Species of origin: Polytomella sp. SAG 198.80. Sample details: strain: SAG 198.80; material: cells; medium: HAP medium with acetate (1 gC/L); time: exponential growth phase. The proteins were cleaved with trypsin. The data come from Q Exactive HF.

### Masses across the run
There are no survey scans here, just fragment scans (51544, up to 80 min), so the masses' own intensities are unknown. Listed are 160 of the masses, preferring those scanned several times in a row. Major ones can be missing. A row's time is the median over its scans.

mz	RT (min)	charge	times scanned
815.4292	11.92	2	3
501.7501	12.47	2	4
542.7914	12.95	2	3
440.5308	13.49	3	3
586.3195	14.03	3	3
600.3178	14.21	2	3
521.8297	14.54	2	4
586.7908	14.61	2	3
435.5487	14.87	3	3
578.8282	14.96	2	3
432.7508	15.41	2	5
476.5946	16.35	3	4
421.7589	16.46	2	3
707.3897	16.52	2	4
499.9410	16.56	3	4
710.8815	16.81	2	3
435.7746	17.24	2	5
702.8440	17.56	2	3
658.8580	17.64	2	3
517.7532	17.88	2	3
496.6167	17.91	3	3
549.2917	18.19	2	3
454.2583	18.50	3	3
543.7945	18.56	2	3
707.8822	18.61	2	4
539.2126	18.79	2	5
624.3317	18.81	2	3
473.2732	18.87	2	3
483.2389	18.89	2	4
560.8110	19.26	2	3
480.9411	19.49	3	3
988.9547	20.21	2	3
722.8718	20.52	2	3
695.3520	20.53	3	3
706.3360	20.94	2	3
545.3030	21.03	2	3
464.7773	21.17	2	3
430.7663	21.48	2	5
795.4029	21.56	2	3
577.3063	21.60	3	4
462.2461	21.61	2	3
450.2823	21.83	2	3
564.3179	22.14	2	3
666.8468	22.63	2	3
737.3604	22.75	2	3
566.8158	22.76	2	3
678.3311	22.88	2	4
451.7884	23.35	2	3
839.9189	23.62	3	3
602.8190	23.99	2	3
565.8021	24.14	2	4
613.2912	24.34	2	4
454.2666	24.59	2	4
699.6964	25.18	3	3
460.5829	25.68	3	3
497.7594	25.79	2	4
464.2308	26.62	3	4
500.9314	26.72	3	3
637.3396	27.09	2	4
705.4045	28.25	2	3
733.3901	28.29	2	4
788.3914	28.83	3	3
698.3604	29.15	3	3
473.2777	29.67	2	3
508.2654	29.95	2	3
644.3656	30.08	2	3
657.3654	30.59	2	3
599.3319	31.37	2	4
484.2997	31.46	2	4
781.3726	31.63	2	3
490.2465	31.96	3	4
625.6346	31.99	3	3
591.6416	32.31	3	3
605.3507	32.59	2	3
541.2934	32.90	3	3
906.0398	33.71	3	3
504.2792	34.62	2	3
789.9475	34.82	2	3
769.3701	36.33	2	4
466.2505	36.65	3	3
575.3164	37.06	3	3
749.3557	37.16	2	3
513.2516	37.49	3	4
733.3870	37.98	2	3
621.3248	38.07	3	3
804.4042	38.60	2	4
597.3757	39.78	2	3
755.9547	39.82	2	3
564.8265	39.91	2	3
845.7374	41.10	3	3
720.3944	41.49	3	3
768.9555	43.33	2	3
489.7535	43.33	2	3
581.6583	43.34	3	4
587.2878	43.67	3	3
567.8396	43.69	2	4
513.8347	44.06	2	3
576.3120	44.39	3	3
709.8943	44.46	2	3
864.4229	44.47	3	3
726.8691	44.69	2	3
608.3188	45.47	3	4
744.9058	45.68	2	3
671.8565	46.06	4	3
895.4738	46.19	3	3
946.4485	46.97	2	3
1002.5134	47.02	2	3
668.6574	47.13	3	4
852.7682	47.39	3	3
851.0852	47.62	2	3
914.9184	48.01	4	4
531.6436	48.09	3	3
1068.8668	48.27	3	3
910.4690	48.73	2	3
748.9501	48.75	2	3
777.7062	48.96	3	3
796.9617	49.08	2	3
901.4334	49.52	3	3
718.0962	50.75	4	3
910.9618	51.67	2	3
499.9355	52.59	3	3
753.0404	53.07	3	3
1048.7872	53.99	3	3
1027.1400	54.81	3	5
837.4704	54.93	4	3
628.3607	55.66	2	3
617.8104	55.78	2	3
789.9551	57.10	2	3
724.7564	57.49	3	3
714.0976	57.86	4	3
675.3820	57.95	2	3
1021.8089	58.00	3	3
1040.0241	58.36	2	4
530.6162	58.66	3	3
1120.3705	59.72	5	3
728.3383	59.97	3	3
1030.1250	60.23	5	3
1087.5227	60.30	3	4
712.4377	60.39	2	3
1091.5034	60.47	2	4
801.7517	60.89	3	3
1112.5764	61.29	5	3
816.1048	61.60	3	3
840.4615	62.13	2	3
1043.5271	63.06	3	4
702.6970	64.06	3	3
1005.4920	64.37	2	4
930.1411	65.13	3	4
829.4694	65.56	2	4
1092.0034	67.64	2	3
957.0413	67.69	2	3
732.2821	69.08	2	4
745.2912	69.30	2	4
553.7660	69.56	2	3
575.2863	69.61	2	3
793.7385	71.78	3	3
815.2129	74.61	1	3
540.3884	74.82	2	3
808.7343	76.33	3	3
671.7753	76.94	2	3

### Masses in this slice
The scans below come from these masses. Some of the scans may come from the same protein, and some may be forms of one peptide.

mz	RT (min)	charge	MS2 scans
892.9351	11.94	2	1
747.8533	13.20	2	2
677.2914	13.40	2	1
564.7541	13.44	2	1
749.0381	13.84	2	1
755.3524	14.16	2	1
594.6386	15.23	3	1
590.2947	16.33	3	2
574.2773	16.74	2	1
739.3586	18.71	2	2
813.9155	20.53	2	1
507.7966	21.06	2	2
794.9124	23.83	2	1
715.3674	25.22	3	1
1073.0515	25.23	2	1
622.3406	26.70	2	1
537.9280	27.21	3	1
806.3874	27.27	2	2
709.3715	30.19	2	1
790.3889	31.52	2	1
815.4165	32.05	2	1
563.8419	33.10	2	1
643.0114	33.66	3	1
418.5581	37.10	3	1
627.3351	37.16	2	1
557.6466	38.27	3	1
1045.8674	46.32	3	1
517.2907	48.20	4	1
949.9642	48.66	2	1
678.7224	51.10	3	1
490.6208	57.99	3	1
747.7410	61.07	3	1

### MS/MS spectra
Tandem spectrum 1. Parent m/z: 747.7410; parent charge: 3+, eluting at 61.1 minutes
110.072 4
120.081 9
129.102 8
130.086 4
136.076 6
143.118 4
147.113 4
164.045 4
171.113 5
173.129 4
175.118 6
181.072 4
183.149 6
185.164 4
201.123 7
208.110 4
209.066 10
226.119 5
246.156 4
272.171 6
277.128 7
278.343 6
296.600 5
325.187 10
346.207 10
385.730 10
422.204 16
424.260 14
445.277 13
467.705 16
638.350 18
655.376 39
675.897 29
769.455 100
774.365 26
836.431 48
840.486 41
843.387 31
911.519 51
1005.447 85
Likeliest peptide: QQAFEGLC(cam)ALLVAAPGAVVAAGK
ID confidence: strong
Protein: Importin N-terminal domain-containing protein (PPAR00522_LOCUS22171, A0A7S0YTI6, Polytomella parva)
What each peak is: 120.081 imm. F | 129.102 y1-H2O | 130.086 y1-NH3 | 143.118 int(GL-CO) | 147.113 y1 | 171.113 int(GL) | 226.119 int(APG) | 325.187 int(PGAV) | 346.207 y4 | 445.277 y5 | 655.376 y8-NH3 | 769.455 y9 | 774.365 b7 | 840.486 y10 | 911.519 y11 | 1005.447 b9

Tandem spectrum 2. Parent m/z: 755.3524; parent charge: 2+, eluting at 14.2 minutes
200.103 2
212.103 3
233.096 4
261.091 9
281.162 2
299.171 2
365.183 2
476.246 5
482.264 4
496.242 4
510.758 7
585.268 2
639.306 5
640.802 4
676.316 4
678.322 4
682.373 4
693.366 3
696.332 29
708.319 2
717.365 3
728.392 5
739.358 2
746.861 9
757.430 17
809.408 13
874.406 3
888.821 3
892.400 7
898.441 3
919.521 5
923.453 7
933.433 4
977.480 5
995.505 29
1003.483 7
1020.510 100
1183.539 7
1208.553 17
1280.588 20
Likeliest peptide: GTAPM(diox)PNIGYGSNAK
ID confidence: strong
Protein: 60S ribosomal protein L32 (PPAR00522_LOCUS6170, A0A7S0UUS7, Polytomella parva)
What each peak is: 212.103 b3-H2O | 233.096 int(PM(diox)-CO) | 261.091 int(PM(diox)) | 476.246 y5 | 510.758 y10++ | 585.268 int(PM(diox)PNI) | 639.306 y6 | 640.802 y12++ | 676.316 y13++ | 678.322 y7-H2O | 696.332 y7 | 809.408 y8 | 923.453 y9 | 1003.483 y10-NH3 | 1020.510 y10 | 1183.539 y11 | 1280.588 y12

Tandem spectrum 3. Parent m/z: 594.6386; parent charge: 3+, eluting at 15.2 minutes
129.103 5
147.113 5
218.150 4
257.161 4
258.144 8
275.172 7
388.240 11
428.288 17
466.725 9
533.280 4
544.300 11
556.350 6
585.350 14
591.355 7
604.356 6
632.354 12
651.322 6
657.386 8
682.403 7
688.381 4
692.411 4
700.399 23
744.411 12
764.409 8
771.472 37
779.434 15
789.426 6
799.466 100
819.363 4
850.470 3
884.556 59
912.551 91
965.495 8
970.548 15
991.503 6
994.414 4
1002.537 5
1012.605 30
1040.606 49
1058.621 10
Likeliest peptide: IHHVGLC(cam)DASTYPIAK
ID confidence: strong
Protein: asparagine--tRNA ligase (PPAR00522_LOCUS4072, A0A7S0US18, Polytomella parva)
What each peak is: 129.103 y1-H2O | 147.113 y1 | 218.150 y2 | 428.288 y4 | 466.725 b8++ | 544.300 b5 | 591.355 y5 | 657.386 b6 | 779.434 y7 | 850.470 y8 | 965.495 y9

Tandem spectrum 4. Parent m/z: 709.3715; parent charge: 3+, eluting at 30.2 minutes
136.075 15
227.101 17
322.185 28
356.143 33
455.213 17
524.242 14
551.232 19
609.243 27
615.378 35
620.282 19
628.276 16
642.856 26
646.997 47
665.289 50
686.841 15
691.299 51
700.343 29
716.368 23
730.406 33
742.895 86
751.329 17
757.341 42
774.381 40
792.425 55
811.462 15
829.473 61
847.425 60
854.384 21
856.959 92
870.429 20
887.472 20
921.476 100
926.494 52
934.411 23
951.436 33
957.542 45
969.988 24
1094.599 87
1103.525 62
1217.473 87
Likeliest peptide: VSPEEVAEAQQKVDGLGAAVK via the M+1 peak
ID confidence: strong
Protein: asparagine--tRNA ligase (PPAR00522_LOCUS4072, A0A7S0US18, Polytomella parva)
What each peak is: 356.143 int(PEE) | 455.213 int(PEEV) | 615.378 y7 | 642.856 y13++ | 730.406 y8 | 742.895 y15++ | 792.425 y16++ | 811.462 y9-H2O | 829.473 y9 | 856.959 y17++ | 921.476 y18++

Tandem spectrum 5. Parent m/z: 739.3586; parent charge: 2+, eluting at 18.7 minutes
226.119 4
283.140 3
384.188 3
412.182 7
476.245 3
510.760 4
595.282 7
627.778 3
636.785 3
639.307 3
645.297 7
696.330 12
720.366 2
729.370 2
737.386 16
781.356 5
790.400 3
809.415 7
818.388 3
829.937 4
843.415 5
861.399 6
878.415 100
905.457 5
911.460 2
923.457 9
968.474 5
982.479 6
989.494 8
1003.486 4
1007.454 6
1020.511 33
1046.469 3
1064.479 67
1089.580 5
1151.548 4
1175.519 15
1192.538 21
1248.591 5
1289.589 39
Compared with scan 2, this peptide measures about 31.99 Da lighter. The peaks in common include that scan's y5, y6, y7, y8, y9, y10 and y10++. Moved by the same mass: scan 2's y11 to 1151.548.
Likeliest peptide: GTAPMPNIGYGSNAK
ID confidence: very strong
Protein: 60S ribosomal protein L32 (PPAR00522_LOCUS6170, A0A7S0UUS7, Polytomella parva)
What each peak is: 476.245 y5 | 510.760 y10++ | 639.307 y6 | 696.330 y7 | 809.415 y8 | 923.457 y9 | 1003.486 y10-NH3 | 1020.511 y10 | 1151.548 y11

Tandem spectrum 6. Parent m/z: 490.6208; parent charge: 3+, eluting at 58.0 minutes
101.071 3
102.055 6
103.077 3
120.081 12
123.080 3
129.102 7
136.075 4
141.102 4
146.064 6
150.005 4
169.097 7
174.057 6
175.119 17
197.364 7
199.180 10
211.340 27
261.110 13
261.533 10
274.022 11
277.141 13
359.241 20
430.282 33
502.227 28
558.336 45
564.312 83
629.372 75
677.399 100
Likeliest peptide: LIPAFDALAQAALR
ID confidence: strong
Protein: Importin N-terminal domain-containing protein (PPAR00522_LOCUS22171, A0A7S0YTI6, Polytomella parva)
What each peak is: 101.071 imm. Q | 120.081 imm. F | 175.119 y1 | 199.180 a2 | 359.241 y3 | 430.282 y4 | 502.227 int(PAFDA) | 558.336 y5 | 629.372 y6

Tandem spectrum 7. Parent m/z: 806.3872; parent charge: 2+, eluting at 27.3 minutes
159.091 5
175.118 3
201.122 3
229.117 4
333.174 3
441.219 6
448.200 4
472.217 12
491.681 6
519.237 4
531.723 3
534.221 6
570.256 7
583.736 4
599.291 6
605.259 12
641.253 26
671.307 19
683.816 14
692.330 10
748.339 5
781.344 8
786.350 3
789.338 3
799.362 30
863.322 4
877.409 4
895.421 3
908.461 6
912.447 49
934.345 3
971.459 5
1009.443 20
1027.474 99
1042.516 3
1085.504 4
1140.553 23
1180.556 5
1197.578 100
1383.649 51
Likeliest peptide: VEWGIDLQTEHER
ID confidence: very strong
Protein: asparagine--tRNA ligase (PPAR00522_LOCUS4072, A0A7S0US18, Polytomella parva)
What each peak is: 159.091 imm. W | 175.118 y1 | 201.122 a2 | 229.117 b2 | 441.219 y3 | 472.217 b4 | 570.256 y4 | 599.291 y10++ | 671.307 y5 | 683.816 y11-NH3++ | 692.330 y11++ | 748.339 y12-NH3++ | 781.344 y6-H2O | 799.362 y6 | 895.421 y7-NH3 | 912.447 y7 | 1027.474 y8 | 1042.516 b9 | 1140.553 y9 | 1180.556 y10-NH3 | 1197.578 y10 | 1383.649 y11

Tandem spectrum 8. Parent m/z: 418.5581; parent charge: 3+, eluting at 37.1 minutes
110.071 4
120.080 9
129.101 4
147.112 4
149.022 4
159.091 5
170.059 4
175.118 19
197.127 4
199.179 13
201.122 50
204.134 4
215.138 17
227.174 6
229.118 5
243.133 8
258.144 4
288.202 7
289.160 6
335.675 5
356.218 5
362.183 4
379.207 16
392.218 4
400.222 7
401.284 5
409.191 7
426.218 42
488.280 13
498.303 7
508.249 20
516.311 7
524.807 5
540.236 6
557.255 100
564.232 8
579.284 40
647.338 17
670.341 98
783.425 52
Likeliest peptide: DLELLLMHNR
ID confidence: very strong
Protein: 60S ribosomal protein L32 (PPAR00522_LOCUS6170, A0A7S0UUS7, Polytomella parva)
What each peak is: 110.071 imm. H | 175.118 y1 | 199.179 int(LL-CO) | 201.122 a2 | 215.138 int(LE-CO) | 227.174 int(LL) | 229.118 b2 | 243.133 int(LE) | 289.160 y2 | 335.675 y5++ | 356.218 int(LEL) | 392.218 y6++ | 409.191 y3-NH3 | 426.218 y3 | 540.236 y4-NH3 | 557.255 y4 | 670.341 y5 | 783.425 y6

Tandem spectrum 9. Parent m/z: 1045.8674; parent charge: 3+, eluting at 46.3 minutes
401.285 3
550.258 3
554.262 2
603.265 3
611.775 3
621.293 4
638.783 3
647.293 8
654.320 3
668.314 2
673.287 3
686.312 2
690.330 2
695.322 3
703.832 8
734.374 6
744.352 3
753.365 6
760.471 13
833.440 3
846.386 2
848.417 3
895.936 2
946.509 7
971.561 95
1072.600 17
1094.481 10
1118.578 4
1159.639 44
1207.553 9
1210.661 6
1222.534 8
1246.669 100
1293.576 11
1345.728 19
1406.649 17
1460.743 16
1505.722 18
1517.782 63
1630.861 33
Likeliest peptide: AQGSSQNPSEHVALVLGDVSSTPNPYVIIR
ID confidence: strong
Protein: 3,4-dihydroxy-2-butanone-4-phosphate synthase (PPAR00522_LOCUS10008, A0A7S0UW51, Polytomella parva)
What each peak is: 401.285 y3 | 550.258 int(PSEHV) | 603.265 b12-NH3++ | 611.775 b12++ | 621.293 int(PSEHVA) | 638.783 b13-NH3++ | 647.293 b13++ | 673.287 b7 | 695.322 b14-NH3++ | 703.832 b14++ | 744.352 b15-H2O++ | 753.365 b15++ | 760.471 y6 | 895.936 b18++ | 971.561 y8 | 1072.600 y9 | 1159.639 y10 | 1222.534 b12 | 1246.669 y11 | 1293.576 b13 | 1345.728 y12 | 1406.649 b14 | 1460.743 y13 | 1505.722 b15 | 1517.782 y14 | 1630.861 y15

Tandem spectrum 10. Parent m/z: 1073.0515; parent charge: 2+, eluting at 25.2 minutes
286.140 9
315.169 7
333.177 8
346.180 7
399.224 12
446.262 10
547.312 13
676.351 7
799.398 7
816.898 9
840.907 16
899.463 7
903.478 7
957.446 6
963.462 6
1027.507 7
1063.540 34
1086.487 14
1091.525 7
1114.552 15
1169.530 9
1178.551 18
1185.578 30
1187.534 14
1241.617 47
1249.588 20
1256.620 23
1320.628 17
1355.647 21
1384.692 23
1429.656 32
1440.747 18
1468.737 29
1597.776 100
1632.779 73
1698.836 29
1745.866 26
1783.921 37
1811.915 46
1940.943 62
Likeliest peptide: VGELIGGSQREDNLETLEGK via the M+1 peak
ID confidence: very strong
Protein: asparagine--tRNA ligase (PPAR00522_LOCUS4072, A0A7S0US18, Polytomella parva)
What each peak is: 286.140 b3 | 315.169 y3-H2O | 333.177 y3 | 399.224 b4 | 446.262 y4 | 547.312 y5 | 676.351 y6 | 799.398 b15++ | 816.898 y15++ | 840.907 b16-H2O++ | 903.478 y8 | 1063.540 p-H2O++ | 1241.617 b12 | 1355.647 b13 | 1440.747 a14 | 1468.737 b14 | 1597.776 b15 | 1632.779 y15 | 1698.836 b16 | 1745.866 y16 | 1783.921 a17 | 1811.915 b17 | 1940.943 b18

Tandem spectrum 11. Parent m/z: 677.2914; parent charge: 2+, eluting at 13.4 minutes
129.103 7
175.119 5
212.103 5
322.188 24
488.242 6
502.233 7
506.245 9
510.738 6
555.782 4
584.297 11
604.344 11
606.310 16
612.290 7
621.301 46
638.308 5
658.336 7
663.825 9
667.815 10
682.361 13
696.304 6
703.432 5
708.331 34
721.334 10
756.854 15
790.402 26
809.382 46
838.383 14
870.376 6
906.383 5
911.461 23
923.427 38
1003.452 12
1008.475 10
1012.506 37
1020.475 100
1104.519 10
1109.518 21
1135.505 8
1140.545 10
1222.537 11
Likeliest peptide: MSDPNTSPSDFR
ID confidence: very strong
Protein: 3,4-dihydroxy-2-butanone-4-phosphate synthase (PPAR00522_LOCUS10008, A0A7S0UW51, Polytomella parva)
What each peak is: 175.119 y1 | 212.103 int(PN) | 322.188 y2 | 502.233 y9-NH3++ | 510.738 y9++ | 621.301 y5 | 708.331 y6 | 809.382 y7 | 923.427 y8 | 1003.452 y9-NH3 | 1020.475 y9 | 1135.505 y10 | 1222.537 y11

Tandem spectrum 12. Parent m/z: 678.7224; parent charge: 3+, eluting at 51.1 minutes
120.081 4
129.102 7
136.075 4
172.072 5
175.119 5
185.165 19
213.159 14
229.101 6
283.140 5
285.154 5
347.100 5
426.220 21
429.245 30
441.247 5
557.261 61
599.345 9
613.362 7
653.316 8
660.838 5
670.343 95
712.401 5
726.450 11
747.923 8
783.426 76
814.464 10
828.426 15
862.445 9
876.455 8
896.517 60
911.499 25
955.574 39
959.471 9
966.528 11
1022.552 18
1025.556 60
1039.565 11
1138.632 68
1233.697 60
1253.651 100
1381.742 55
Compared with scan 8, this peptide measures about 780.49 Da heavier. The peaks in common include scan 8's y1, y3, y4, y5 and y6.
Likeliest peptide: VLVNNLKDLELLLMHNR
ID confidence: very strong
Protein: 60S ribosomal protein L32 (PPAR00522_LOCUS6170, A0A7S0UUS7, Polytomella parva)
What each peak is: 175.119 y1 | 185.165 a2 | 213.159 b2 | 426.220 y3 | 441.247 int(LVNN) | 557.261 y4 | 653.316 y5-NH3 | 670.343 y5 | 747.923 y12++ | 783.426 y6 | 896.517 b8 | 911.499 y15++ | 1025.556 y8 | 1138.632 b10 | 1253.651 y10 | 1381.742 y11

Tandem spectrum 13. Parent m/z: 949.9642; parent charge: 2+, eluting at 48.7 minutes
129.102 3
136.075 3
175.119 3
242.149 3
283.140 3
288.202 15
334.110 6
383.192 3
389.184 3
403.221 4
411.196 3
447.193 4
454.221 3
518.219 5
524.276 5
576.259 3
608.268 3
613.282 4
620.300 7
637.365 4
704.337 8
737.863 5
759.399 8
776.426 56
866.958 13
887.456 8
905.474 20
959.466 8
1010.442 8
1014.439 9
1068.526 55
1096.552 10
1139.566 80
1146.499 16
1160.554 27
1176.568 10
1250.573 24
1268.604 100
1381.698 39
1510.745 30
Likeliest peptide: AIGM(ox)ELEAYEPYLDLR
ID confidence: very strong
Protein: asparagine--tRNA ligase (PPAR00522_LOCUS4072, A0A7S0US18, Polytomella parva)
What each peak is: 136.075 imm. Y | 175.119 y1 | 242.149 b3 | 288.202 y2 | 389.184 b4 | 518.219 b5 | 759.399 y6-NH3 | 776.426 y6 | 887.456 y7-H2O | 905.474 y7 | 1068.526 y8 | 1139.566 y9 | 1268.604 y10 | 1381.698 y11 | 1510.745 y12

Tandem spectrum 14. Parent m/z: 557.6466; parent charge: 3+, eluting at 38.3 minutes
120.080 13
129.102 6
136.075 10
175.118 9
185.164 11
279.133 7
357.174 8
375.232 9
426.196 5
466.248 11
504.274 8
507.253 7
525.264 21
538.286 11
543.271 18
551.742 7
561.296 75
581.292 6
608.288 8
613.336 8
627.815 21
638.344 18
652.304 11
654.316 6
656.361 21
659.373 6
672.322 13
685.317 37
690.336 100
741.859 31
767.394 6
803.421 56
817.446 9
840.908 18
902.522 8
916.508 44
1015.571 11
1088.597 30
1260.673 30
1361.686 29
Likeliest peptide: LVPTGTSVLIEGELSR
ID confidence: very strong
Protein: asparagine--tRNA ligase (PPAR00522_LOCUS4072, A0A7S0US18, Polytomella parva)
What each peak is: 175.118 y1 | 185.164 a2 | 357.174 int(PTGT) | 375.232 y3 | 504.274 y4 | 543.271 int(PTGTSV) | 561.296 y5 | 638.344 b7-H2O | 656.361 b7 | 672.322 y6-H2O | 690.336 y6 | 803.421 y7 | 916.508 y8 | 1015.571 y9 | 1260.673 y12

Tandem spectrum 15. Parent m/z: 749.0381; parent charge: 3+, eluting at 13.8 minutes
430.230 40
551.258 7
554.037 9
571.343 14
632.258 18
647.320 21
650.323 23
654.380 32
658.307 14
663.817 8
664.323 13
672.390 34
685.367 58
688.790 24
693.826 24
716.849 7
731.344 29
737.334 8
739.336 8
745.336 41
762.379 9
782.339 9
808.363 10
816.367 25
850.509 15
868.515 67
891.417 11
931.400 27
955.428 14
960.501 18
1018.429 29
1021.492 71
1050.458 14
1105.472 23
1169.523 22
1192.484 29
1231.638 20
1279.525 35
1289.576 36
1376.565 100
Likeliest peptide: KETLVTPVPSSSSDASSSSYSK via the M+1 peak
ID confidence: very strong
Protein: 3,4-dihydroxy-2-butanone-4-phosphate synthase (PPAR00522_LOCUS10008, A0A7S0UW51, Polytomella parva)
What each peak is: 571.343 b5 | 654.380 b6-H2O | 658.307 y6 | 672.390 b6 | 688.790 y14++ | 745.336 y7 | 816.367 y8 | 850.509 b8-H2O | 868.515 b8 | 931.400 y9 | 1018.429 y10 | 1105.472 y11 | 1192.484 y12 | 1279.525 y13 | 1376.565 y14

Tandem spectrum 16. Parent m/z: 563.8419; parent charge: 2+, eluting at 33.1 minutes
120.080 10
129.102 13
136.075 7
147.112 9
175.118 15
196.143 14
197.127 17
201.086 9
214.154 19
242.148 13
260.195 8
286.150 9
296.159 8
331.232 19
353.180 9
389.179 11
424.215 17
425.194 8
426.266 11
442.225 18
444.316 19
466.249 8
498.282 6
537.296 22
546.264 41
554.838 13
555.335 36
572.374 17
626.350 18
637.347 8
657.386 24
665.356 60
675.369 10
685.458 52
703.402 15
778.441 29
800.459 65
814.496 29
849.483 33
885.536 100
Likeliest peptide: QIAELQIALK
ID confidence: very strong
Protein: asparagine--tRNA ligase (PPAR00522_LOCUS4072, A0A7S0US18, Polytomella parva)
What each peak is: 129.102 y1-H2O | 147.112 y1 | 201.086 int(AE) | 214.154 a2 | 242.148 b2 | 260.195 y2 | 296.159 b3-NH3 | 331.232 y3 | 424.215 b4-H2O | 426.266 int(LQIA) | 442.225 b4 | 444.316 y4 | 537.296 b5-H2O | 554.838 p-H2O++ | 555.335 p-NH3++ | 572.374 y5 | 665.356 b6-H2O | 685.458 y6 | 778.441 b7-H2O | 814.496 y7 | 849.483 b8-H2O | 885.536 y8

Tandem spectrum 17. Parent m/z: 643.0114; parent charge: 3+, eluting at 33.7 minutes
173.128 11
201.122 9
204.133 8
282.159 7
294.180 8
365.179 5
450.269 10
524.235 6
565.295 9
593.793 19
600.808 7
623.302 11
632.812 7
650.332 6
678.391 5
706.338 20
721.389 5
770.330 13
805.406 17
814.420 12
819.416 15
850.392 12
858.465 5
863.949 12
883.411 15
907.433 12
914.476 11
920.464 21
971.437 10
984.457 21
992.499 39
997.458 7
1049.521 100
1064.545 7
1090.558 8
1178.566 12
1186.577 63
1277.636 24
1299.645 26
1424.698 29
Likeliest peptide: VTVNTILHGPSSGVDFVGK
ID confidence: very strong
Protein: asparagine--tRNA ligase (PPAR00522_LOCUS4072, A0A7S0US18, Polytomella parva)
What each peak is: 173.128 a2 | 201.122 b2 | 204.133 y2 | 450.269 y4 | 565.295 y5 | 593.793 y12++ | 650.332 y13++ | 721.389 y7 | 814.420 y16++ | 863.949 y17++ | 914.476 y18++ | 992.499 y10 | 1049.521 y11 | 1186.577 y12

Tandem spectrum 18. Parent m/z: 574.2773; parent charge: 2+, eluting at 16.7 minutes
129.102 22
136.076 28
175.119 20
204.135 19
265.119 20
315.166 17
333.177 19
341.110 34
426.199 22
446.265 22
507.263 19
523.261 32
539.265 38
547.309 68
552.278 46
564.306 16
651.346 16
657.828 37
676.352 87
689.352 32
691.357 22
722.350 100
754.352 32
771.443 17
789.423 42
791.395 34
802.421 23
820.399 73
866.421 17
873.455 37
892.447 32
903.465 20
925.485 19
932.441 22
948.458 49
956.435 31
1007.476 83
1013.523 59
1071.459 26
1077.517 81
Likeliest peptide: EDNLETLEGK
ID confidence: very strong
Protein: asparagine--tRNA ligase (PPAR00522_LOCUS4072, A0A7S0US18, Polytomella parva)
What each peak is: 129.102 y1-H2O | 204.135 y2 | 315.166 y3-H2O | 333.177 y3 | 341.110 b3-H2O | 446.265 y4 | 547.309 y5 | 676.352 y6

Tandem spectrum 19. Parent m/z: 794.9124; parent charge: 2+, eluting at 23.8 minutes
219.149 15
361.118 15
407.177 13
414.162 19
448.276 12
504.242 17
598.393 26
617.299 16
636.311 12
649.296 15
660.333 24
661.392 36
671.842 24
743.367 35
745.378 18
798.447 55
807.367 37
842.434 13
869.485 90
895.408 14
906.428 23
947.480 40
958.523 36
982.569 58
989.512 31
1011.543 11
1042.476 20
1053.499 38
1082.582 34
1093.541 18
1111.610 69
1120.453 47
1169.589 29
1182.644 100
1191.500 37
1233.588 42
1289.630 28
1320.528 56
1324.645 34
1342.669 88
Likeliest peptide: VFC(cam)AEIAHNVSTLK
ID confidence: very strong
Protein: 60S ribosomal protein L32 (PPAR00522_LOCUS6170, A0A7S0UUS7, Polytomella parva)
What each peak is: 219.149 a2 | 361.118 int(C(cam)AE) | 407.177 b3 | 448.276 y4 | 661.392 y6 | 671.842 y12++ | 745.378 y13++ | 798.447 y7 | 869.485 y8 | 982.569 y9 | 1042.476 b9 | 1111.610 y10 | 1182.644 y11 | 1342.669 y12
Looks chimeric with: KVVISAPSNDAPM(ox)FVM(ox)GVNNEK [z=3] - 504.242 y4 | 598.393 b6 | 660.333 y6 | 807.367 y7 | 1011.543 b10 | 1053.499 y9 | 1082.582 b11

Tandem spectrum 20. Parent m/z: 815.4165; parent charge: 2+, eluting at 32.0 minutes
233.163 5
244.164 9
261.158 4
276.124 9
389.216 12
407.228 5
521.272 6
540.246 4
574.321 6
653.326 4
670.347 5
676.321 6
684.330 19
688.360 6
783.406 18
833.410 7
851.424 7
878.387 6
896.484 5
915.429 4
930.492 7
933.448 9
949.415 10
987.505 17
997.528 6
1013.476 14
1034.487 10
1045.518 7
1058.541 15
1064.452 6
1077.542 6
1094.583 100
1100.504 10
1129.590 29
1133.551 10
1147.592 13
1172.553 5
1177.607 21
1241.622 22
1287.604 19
Likeliest peptide: IFQM(ox)PTIVYNYPK
ID confidence: very strong
Protein: asparagine--tRNA ligase (PPAR00522_LOCUS4072, A0A7S0US18, Polytomella parva)
What each peak is: 233.163 a2 | 244.164 y2 | 261.158 b2 | 389.216 b3 | 407.228 y3 | 521.272 y4 | 540.246 int(VYNY) | 574.321 int(PTIVY) | 684.330 y5 | 688.360 int(PTIVYN) | 783.406 y6 | 896.484 y7 | 997.528 y8 | 1077.542 y9-NH3 | 1094.583 y9 | 1241.622 y10

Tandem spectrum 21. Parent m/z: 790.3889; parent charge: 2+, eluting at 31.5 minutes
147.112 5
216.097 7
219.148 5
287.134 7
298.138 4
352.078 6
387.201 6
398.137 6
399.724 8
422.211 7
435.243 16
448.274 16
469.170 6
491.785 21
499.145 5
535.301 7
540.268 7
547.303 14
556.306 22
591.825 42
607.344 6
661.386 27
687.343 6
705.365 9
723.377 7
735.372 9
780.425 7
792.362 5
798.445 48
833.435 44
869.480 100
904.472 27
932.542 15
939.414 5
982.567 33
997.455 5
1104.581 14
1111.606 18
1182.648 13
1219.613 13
Against scan 19, the neutral mass is about 9.05 Da lighter. Recurring here: that scan's y4, y6, y7, y8, y9, y10 and y11. Moved by the same mass: scan 19's b3 to 398.137.
Likeliest peptide: VFC(triox)AEIAHNVSTLK
ID confidence: strong
Protein: 60S ribosomal protein L32 (PPAR00522_LOCUS6170, A0A7S0UUS7, Polytomella parva)
What each peak is: 147.112 y1 | 219.148 a2 | 352.078 int(C(triox)AE) | 398.137 b3 | 399.724 y7++ | 422.211 int(AHNV) | 435.243 y8++ | 448.274 y4 | 469.170 b4 | 491.785 y9++ | 499.145 int(FC(triox)AE) | 547.303 y10-H2O++ | 556.306 y10++ | 591.825 y11++ | 661.386 y6 | 798.445 y7 | 869.480 y8 | 982.567 y9 | 1111.606 y10 | 1182.648 y11

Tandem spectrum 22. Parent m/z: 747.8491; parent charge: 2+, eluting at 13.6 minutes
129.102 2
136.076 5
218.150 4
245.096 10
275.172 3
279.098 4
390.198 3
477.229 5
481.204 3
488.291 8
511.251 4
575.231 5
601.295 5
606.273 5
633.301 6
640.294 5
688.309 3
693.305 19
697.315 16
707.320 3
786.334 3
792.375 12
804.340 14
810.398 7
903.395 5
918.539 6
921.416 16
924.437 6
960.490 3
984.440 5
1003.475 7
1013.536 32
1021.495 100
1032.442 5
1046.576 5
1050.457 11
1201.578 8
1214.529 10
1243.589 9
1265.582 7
Likeliest peptide: GTAPM(ox)PNIGYGSN(deam)AK
ID confidence: strong
Protein: 60S ribosomal protein L32 (PPAR00522_LOCUS6170, A0A7S0UUS7, Polytomella parva)
What each peak is: 129.102 y1-H2O | 136.076 imm. Y | 218.150 y2 | 245.096 int(PM(ox)) | 477.229 y5 | 511.251 y10++ | 601.295 y12-CH4SO++ | 633.301 y12++ | 640.294 y6 | 697.315 y7 | 810.398 y8 | 924.437 y9 | 1003.475 y10-H2O | 1021.495 y10 | 1201.578 y12-CH4SO | 1265.582 y12

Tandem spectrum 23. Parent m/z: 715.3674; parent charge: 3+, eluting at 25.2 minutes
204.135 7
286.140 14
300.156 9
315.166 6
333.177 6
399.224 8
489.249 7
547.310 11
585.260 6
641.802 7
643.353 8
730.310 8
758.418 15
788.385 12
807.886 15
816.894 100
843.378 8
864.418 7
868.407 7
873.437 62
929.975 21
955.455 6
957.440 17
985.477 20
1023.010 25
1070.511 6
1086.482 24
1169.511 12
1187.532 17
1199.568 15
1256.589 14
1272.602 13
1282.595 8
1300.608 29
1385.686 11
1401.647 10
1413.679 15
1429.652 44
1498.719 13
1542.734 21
Compared with scan 18, the neutral mass is about 996.54 Da heavier. The peaks in common include scan 18's y2, y3 and y5.
Likeliest peptide: VGELIGGSQREDNLETLEGK
ID confidence: strong
Protein: asparagine--tRNA ligase (PPAR00522_LOCUS4072, A0A7S0US18, Polytomella parva)
What each peak is: 204.135 y2 | 286.140 b3 | 300.156 int(GEL) | 315.166 y3-H2O | 333.177 y3 | 399.224 b4 | 547.310 y5 | 788.385 y14++ | 807.886 y15-H2O++ | 816.894 y15++ | 873.437 y16++ | 929.975 y17++ | 1023.010 y19++

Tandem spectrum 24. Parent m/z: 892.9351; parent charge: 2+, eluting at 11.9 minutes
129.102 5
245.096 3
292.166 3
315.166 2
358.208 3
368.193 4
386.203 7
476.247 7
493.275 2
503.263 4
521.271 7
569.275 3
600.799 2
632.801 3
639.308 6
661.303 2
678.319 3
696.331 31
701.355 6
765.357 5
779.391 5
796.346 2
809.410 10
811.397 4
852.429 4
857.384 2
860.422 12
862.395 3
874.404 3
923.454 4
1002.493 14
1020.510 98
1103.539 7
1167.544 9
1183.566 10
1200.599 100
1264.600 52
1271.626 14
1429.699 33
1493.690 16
Against scan 5, the neutral mass is about 307.15 Da heavier. The peaks in common include scan 5's y5, y6, y7, y8, y9 and y10.
Likeliest peptide: YKGTAPM(ox)PNIGYGSNAK
ID confidence: very strong
Protein: 60S ribosomal protein L32 (PPAR00522_LOCUS6170, A0A7S0UUS7, Polytomella parva)
What each peak is: 129.102 y1-H2O | 245.096 int(PM(ox)) | 292.166 b2 | 315.166 y3-NH3 | 358.208 int(KGTA) | 476.247 y5 | 493.275 a5 | 503.263 b5-H2O | 521.271 b5 | 569.275 int(PM(ox)PNI) | 600.799 y12-CH4SO++ | 632.801 y12++ | 639.308 y6 | 678.319 y7-H2O | 696.331 y7 | 701.355 b7-CH4SO | 765.357 b7 | 809.410 y8 | 811.397 y16++ | 923.454 y9 | 1002.493 y10-H2O | 1020.510 y10 | 1103.539 y11-CH4SO | 1167.544 y11 | 1200.599 y12-CH4SO | 1264.600 y12 | 1429.699 y15-CH4SO | 1493.690 y15

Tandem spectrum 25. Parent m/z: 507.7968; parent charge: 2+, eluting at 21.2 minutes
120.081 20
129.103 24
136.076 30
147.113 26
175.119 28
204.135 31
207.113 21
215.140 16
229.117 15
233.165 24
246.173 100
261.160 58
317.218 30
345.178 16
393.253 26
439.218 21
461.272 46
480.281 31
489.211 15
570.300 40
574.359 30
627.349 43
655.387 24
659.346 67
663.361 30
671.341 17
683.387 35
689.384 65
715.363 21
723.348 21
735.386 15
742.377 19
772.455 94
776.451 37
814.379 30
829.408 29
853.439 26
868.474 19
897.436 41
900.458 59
Likeliest peptide: KNAELAAAVK
ID confidence: weak
Protein: asparagine--tRNA ligase (PPAR00522_LOCUS4072, A0A7S0US18, Polytomella parva), if the peptide is right
What each peak is: 129.103 y1-H2O | 147.113 y1 | 317.218 y3 | 627.349 b6 | 772.455 y8

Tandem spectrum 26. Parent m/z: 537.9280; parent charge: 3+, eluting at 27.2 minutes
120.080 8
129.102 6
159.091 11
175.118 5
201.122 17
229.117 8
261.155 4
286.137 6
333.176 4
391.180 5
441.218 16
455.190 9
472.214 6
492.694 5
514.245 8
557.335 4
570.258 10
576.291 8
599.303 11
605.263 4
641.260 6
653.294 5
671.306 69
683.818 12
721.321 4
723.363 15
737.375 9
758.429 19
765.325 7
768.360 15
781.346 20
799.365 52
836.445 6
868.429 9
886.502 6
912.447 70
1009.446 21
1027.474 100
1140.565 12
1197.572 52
The same neutral mass as scan 7, at another charge and at about the same time. Recurring here: scan 7's y3, y4, y5, y6, y7, y8, y9 and y10.
Likeliest peptide: VEWGIDLQTEHER
ID confidence: very strong
Protein: asparagine--tRNA ligase (PPAR00522_LOCUS4072, A0A7S0US18, Polytomella parva)
What each peak is: 159.091 imm. W | 175.118 y1 | 201.122 a2 | 229.117 b2 | 286.137 int(GID) | 391.180 y6-H2O++ | 441.218 y3 | 472.214 b4 | 514.245 y8++ | 570.258 y4 | 653.294 y5-H2O | 671.306 y5 | 683.818 y11-NH3++ | 781.346 y6-H2O | 799.365 y6 | 912.447 y7 | 1027.474 y8 | 1140.565 y9 | 1197.572 y10

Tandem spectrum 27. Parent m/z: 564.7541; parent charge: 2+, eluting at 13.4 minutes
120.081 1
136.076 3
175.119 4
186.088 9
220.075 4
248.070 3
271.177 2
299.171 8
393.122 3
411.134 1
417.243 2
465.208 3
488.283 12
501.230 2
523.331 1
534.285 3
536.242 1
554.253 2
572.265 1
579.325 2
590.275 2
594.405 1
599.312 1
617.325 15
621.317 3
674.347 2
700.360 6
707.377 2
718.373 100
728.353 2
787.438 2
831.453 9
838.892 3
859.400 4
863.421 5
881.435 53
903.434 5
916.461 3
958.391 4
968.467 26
Likeliest peptide: C(cam)SYTEAIER
ID confidence: very strong
Protein: asparagine--tRNA ligase (PPAR00522_LOCUS4072, A0A7S0US18, Polytomella parva)
What each peak is: 136.076 imm. Y | 175.119 y1 | 220.075 a2 | 248.070 b2 | 393.122 b3-H2O | 411.134 b3 | 417.243 y3 | 488.283 y4 | 599.312 y5-H2O | 617.325 y5 | 700.360 y6-H2O | 718.373 y6 | 863.421 y7-H2O | 881.435 y7 | 968.467 y8

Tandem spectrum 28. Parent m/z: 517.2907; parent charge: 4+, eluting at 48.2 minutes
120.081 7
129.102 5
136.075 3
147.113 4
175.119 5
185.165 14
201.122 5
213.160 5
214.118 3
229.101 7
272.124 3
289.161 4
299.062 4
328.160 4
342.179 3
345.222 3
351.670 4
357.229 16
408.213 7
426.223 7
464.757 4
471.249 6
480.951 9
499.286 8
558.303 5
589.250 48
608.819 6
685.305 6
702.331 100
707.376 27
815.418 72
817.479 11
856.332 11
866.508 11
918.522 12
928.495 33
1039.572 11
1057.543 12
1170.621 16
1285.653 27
Compared with scan 12, the neutral mass is about 31.99 Da heavier. Recurring here: scan 12's b2, y1 and y3. Shifted by that mass: that scan's y4 to 589.250, y5 to 702.331, y6 to 815.418, y8 to 1057.543, y10 to 1285.653.
Likeliest peptide: VLVNNLKDLELLLM(diox)HNR
ID confidence: strong
Protein: 60S ribosomal protein L32 (PPAR00522_LOCUS6170, A0A7S0UUS7, Polytomella parva)
What each peak is: 175.119 y1 | 185.165 a2 | 213.160 b2 | 214.118 int(VN) | 289.161 y2 | 328.160 int(VNN) | 342.179 int(NNL) | 351.670 y5++ | 408.213 y6++ | 426.223 y3 | 464.757 y7++ | 589.250 y4 | 685.305 y5-NH3 | 702.331 y5 | 707.376 y11++ | 815.418 y6 | 928.495 y7 | 1057.543 y8 | 1170.621 y9 | 1285.653 y10

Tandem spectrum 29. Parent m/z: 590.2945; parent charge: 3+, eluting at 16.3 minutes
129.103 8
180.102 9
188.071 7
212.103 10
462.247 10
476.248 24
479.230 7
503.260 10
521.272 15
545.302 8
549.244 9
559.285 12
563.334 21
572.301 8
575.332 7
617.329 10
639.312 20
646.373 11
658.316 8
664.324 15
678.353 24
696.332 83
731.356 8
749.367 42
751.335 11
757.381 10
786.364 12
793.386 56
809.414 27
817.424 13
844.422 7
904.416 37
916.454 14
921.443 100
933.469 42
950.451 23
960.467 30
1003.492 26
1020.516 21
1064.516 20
Against scan 24, this peptide measures about 15.99 Da lighter. The peaks in common include scan 24's b5, y5, y6, y7, y8 and y10. Shifted by that mass: that scan's b7 to 749.367.
Likeliest peptide: YKGTAPMPNIGYGSNAK
ID confidence: strong
Protein: 60S ribosomal protein L32 (PPAR00522_LOCUS6170, A0A7S0UUS7, Polytomella parva)
What each peak is: 129.103 y1-H2O | 476.248 y5 | 503.260 b5-H2O | 521.272 b5 | 639.312 y6 | 696.332 y7 | 731.356 b7-H2O | 749.367 b7 | 809.414 y8 | 960.467 b9 | 1003.492 y10-NH3 | 1020.516 y10

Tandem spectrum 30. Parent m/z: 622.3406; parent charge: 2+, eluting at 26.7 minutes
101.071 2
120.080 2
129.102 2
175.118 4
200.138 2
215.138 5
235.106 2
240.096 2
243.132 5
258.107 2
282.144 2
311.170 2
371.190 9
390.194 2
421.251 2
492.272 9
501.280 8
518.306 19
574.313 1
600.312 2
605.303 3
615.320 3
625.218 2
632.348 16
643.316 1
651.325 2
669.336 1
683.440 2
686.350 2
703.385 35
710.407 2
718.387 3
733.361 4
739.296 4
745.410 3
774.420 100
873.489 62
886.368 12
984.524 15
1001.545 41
Likeliest peptide: LEQVAANPFVR
ID confidence: very strong
Protein: asparagine--tRNA ligase (PPAR00522_LOCUS4072, A0A7S0US18, Polytomella parva)
What each peak is: 101.071 imm. Q | 120.080 imm. F | 175.118 y1 | 215.138 a2 | 240.096 int(EQ-H2O) | 243.132 b2 | 258.107 int(EQ) | 371.190 b3 | 421.251 y3 | 501.280 y9++ | 518.306 y4 | 615.320 y5-NH3 | 632.348 y5 | 703.385 y6 | 774.420 y7 | 873.489 y8 | 984.524 y9-NH3 | 1001.545 y9

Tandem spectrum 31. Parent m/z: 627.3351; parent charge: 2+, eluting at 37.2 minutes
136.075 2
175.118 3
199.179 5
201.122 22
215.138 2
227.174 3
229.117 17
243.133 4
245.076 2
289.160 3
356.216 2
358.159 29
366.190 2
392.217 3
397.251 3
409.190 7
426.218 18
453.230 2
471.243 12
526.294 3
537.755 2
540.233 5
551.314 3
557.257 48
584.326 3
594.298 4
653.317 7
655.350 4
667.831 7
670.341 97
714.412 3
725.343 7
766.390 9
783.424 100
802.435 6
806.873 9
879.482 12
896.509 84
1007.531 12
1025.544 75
Same neutral mass as scan 8, in a different charge state and at about the same time. The peaks in common include that scan's b2, y1, y2, y3, y4, y5, y6 and y6++.
Likeliest peptide: DLELLLMHNR
ID confidence: very strong
Protein: 60S ribosomal protein L32 (PPAR00522_LOCUS6170, A0A7S0UUS7, Polytomella parva)
What each peak is: 175.118 y1 | 199.179 int(LL-CO) | 201.122 a2 | 215.138 int(LE-CO) | 227.174 int(LL) | 229.117 b2 | 243.133 int(LE) | 289.160 y2 | 356.216 int(LEL) | 358.159 b3 | 392.217 y6++ | 409.190 y3-NH3 | 426.218 y3 | 453.230 b4-H2O | 471.243 b4 | 540.233 y4-NH3 | 557.257 y4 | 584.326 b5 | 653.317 y5-NH3 | 670.341 y5 | 783.424 y6 | 879.482 y7-NH3 | 896.509 y7 | 1007.531 y8-H2O | 1025.544 y8

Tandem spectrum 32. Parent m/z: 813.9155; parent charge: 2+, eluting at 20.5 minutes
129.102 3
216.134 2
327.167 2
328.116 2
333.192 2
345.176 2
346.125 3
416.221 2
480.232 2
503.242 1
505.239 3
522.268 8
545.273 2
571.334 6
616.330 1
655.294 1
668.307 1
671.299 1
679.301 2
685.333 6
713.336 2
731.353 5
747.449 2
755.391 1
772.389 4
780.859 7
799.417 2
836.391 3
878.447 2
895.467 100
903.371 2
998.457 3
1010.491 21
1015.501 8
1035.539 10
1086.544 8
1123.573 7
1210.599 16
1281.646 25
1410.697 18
Likeliest peptide: SKEASIDPIYPYSR via the M+1 peak
ID confidence: very strong
Protein: asparagine--tRNA ligase (PPAR00522_LOCUS4072, A0A7S0US18, Polytomella parva)
What each peak is: 216.134 b2 | 327.167 b3-H2O | 345.176 b3 | 416.221 b4 | 503.242 b5 | 505.239 y4-NH3 | 522.268 y4 | 616.330 b6 | 668.307 y5-NH3 | 685.333 y5 | 713.336 b7-H2O | 731.353 b7 | 878.447 y7-NH3 | 895.467 y7 | 1010.491 y8 | 1086.544 b10-H2O | 1123.573 y9 | 1210.599 y10 | 1281.646 y11 | 1410.697 y12

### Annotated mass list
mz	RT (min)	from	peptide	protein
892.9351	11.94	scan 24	YKGTAPM(ox)PNIGYGSNAK	60S ribosomal protein L32 (A0A7S0UUS7)
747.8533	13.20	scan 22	GTAPM(ox)PNIGYGSN(deam)AK	60S ribosomal protein L32 (A0A7S0UUS7)
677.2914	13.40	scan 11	MSDPNTSPSDFR	3,4-dihydroxy-2-butanone-4-phosphate synthase (A0A7S0UW51)
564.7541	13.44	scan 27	C(cam)SYTEAIER	asparagine--tRNA ligase (A0A7S0US18)
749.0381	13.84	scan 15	KETLVTPVPSSSSDASSSSYSK via the M+1 peak	3,4-dihydroxy-2-butanone-4-phosphate synthase (A0A7S0UW51)
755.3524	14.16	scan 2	GTAPM(diox)PNIGYGSNAK	60S ribosomal protein L32 (A0A7S0UUS7)
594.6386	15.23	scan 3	IHHVGLC(cam)DASTYPIAK	asparagine--tRNA ligase (A0A7S0US18)
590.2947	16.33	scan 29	YKGTAPMPNIGYGSNAK	60S ribosomal protein L32 (A0A7S0UUS7)
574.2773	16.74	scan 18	EDNLETLEGK	asparagine--tRNA ligase (A0A7S0US18)
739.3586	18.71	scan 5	GTAPMPNIGYGSNAK	60S ribosomal protein L32 (A0A7S0UUS7)
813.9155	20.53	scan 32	SKEASIDPIYPYSR via the M+1 peak	asparagine--tRNA ligase (A0A7S0US18)
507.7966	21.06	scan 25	KNAELAAAVK (only a guess)	asparagine--tRNA ligase (A0A7S0US18), if the peptide is right
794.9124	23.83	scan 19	VFC(cam)AEIAHNVSTLK	60S ribosomal protein L32 (A0A7S0UUS7)
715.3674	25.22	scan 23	VGELIGGSQREDNLETLEGK	asparagine--tRNA ligase (A0A7S0US18)
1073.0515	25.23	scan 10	VGELIGGSQREDNLETLEGK via the M+1 peak	asparagine--tRNA ligase (A0A7S0US18)
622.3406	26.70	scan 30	LEQVAANPFVR	asparagine--tRNA ligase (A0A7S0US18)
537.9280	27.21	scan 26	VEWGIDLQTEHER	asparagine--tRNA ligase (A0A7S0US18)
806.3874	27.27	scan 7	VEWGIDLQTEHER	asparagine--tRNA ligase (A0A7S0US18)
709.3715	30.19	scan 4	VSPEEVAEAQQKVDGLGAAVK via the M+1 peak	asparagine--tRNA ligase (A0A7S0US18)
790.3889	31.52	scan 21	VFC(triox)AEIAHNVSTLK	60S ribosomal protein L32 (A0A7S0UUS7)
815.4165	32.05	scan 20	IFQM(ox)PTIVYNYPK	asparagine--tRNA ligase (A0A7S0US18)
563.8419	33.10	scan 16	QIAELQIALK	asparagine--tRNA ligase (A0A7S0US18)
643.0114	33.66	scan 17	VTVNTILHGPSSGVDFVGK	asparagine--tRNA ligase (A0A7S0US18)
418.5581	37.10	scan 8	DLELLLMHNR	60S ribosomal protein L32 (A0A7S0UUS7)
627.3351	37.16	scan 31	DLELLLMHNR	60S ribosomal protein L32 (A0A7S0UUS7)
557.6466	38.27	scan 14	LVPTGTSVLIEGELSR	asparagine--tRNA ligase (A0A7S0US18)
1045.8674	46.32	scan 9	AQGSSQNPSEHVALVLGDVSSTPNPYVIIR	3,4-dihydroxy-2-butanone-4-phosphate synthase (A0A7S0UW51)
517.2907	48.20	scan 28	VLVNNLKDLELLLM(diox)HNR	60S ribosomal protein L32 (A0A7S0UUS7)
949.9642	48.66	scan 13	AIGM(ox)ELEAYEPYLDLR	asparagine--tRNA ligase (A0A7S0US18)
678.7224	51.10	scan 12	VLVNNLKDLELLLMHNR	60S ribosomal protein L32 (A0A7S0UUS7)
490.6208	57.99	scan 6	LIPAFDALAQAALR	Importin N-terminal domain-containing protein (A0A7S0YTI6)
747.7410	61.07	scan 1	QQAFEGLC(cam)ALLVAAPGAVVAAGK	Importin N-terminal domain-containing protein (A0A7S0YTI6)

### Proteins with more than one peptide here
- Scans 1 and 6: 2 peptides of Importin N-terminal domain-containing protein (PPAR00522_LOCUS22171, A0A7S0YTI6, Polytomella parva). These scans cover residues 640-653 and 759-781 of its 844 residues.
- Scans 2, 5, 8, 12, 19, 21, 22, 24, 28, 29 and 31: 5 peptides of 60S ribosomal protein L32 (PPAR00522_LOCUS6170, A0A7S0UUS7, Polytomella parva). These scans cover residues 47-63 and 75-105 of its 133 residues.
- Scans 3, 4, 7, 10, 13, 14, 16, 17, 18, 20, 23, 26, 27, 30 and 32: 13 peptides of asparagine--tRNA ligase (PPAR00522_LOCUS4072, A0A7S0US18, Polytomella parva). These scans cover residues 60-83, 88-106, 157-172, 188-203, 285-305, 464-483, 499-511, 517-529, 555-574 and 577-592 of its 634 residues. Scan 25 may belong here too.
- Scans 9, 11 and 15: 3 peptides of 3,4-dihydroxy-2-butanone-4-phosphate synthase (PPAR00522_LOCUS10008, A0A7S0UW51, Polytomella parva). These scans cover residues 183-194, 275-296 and 317-346 of its 491 residues.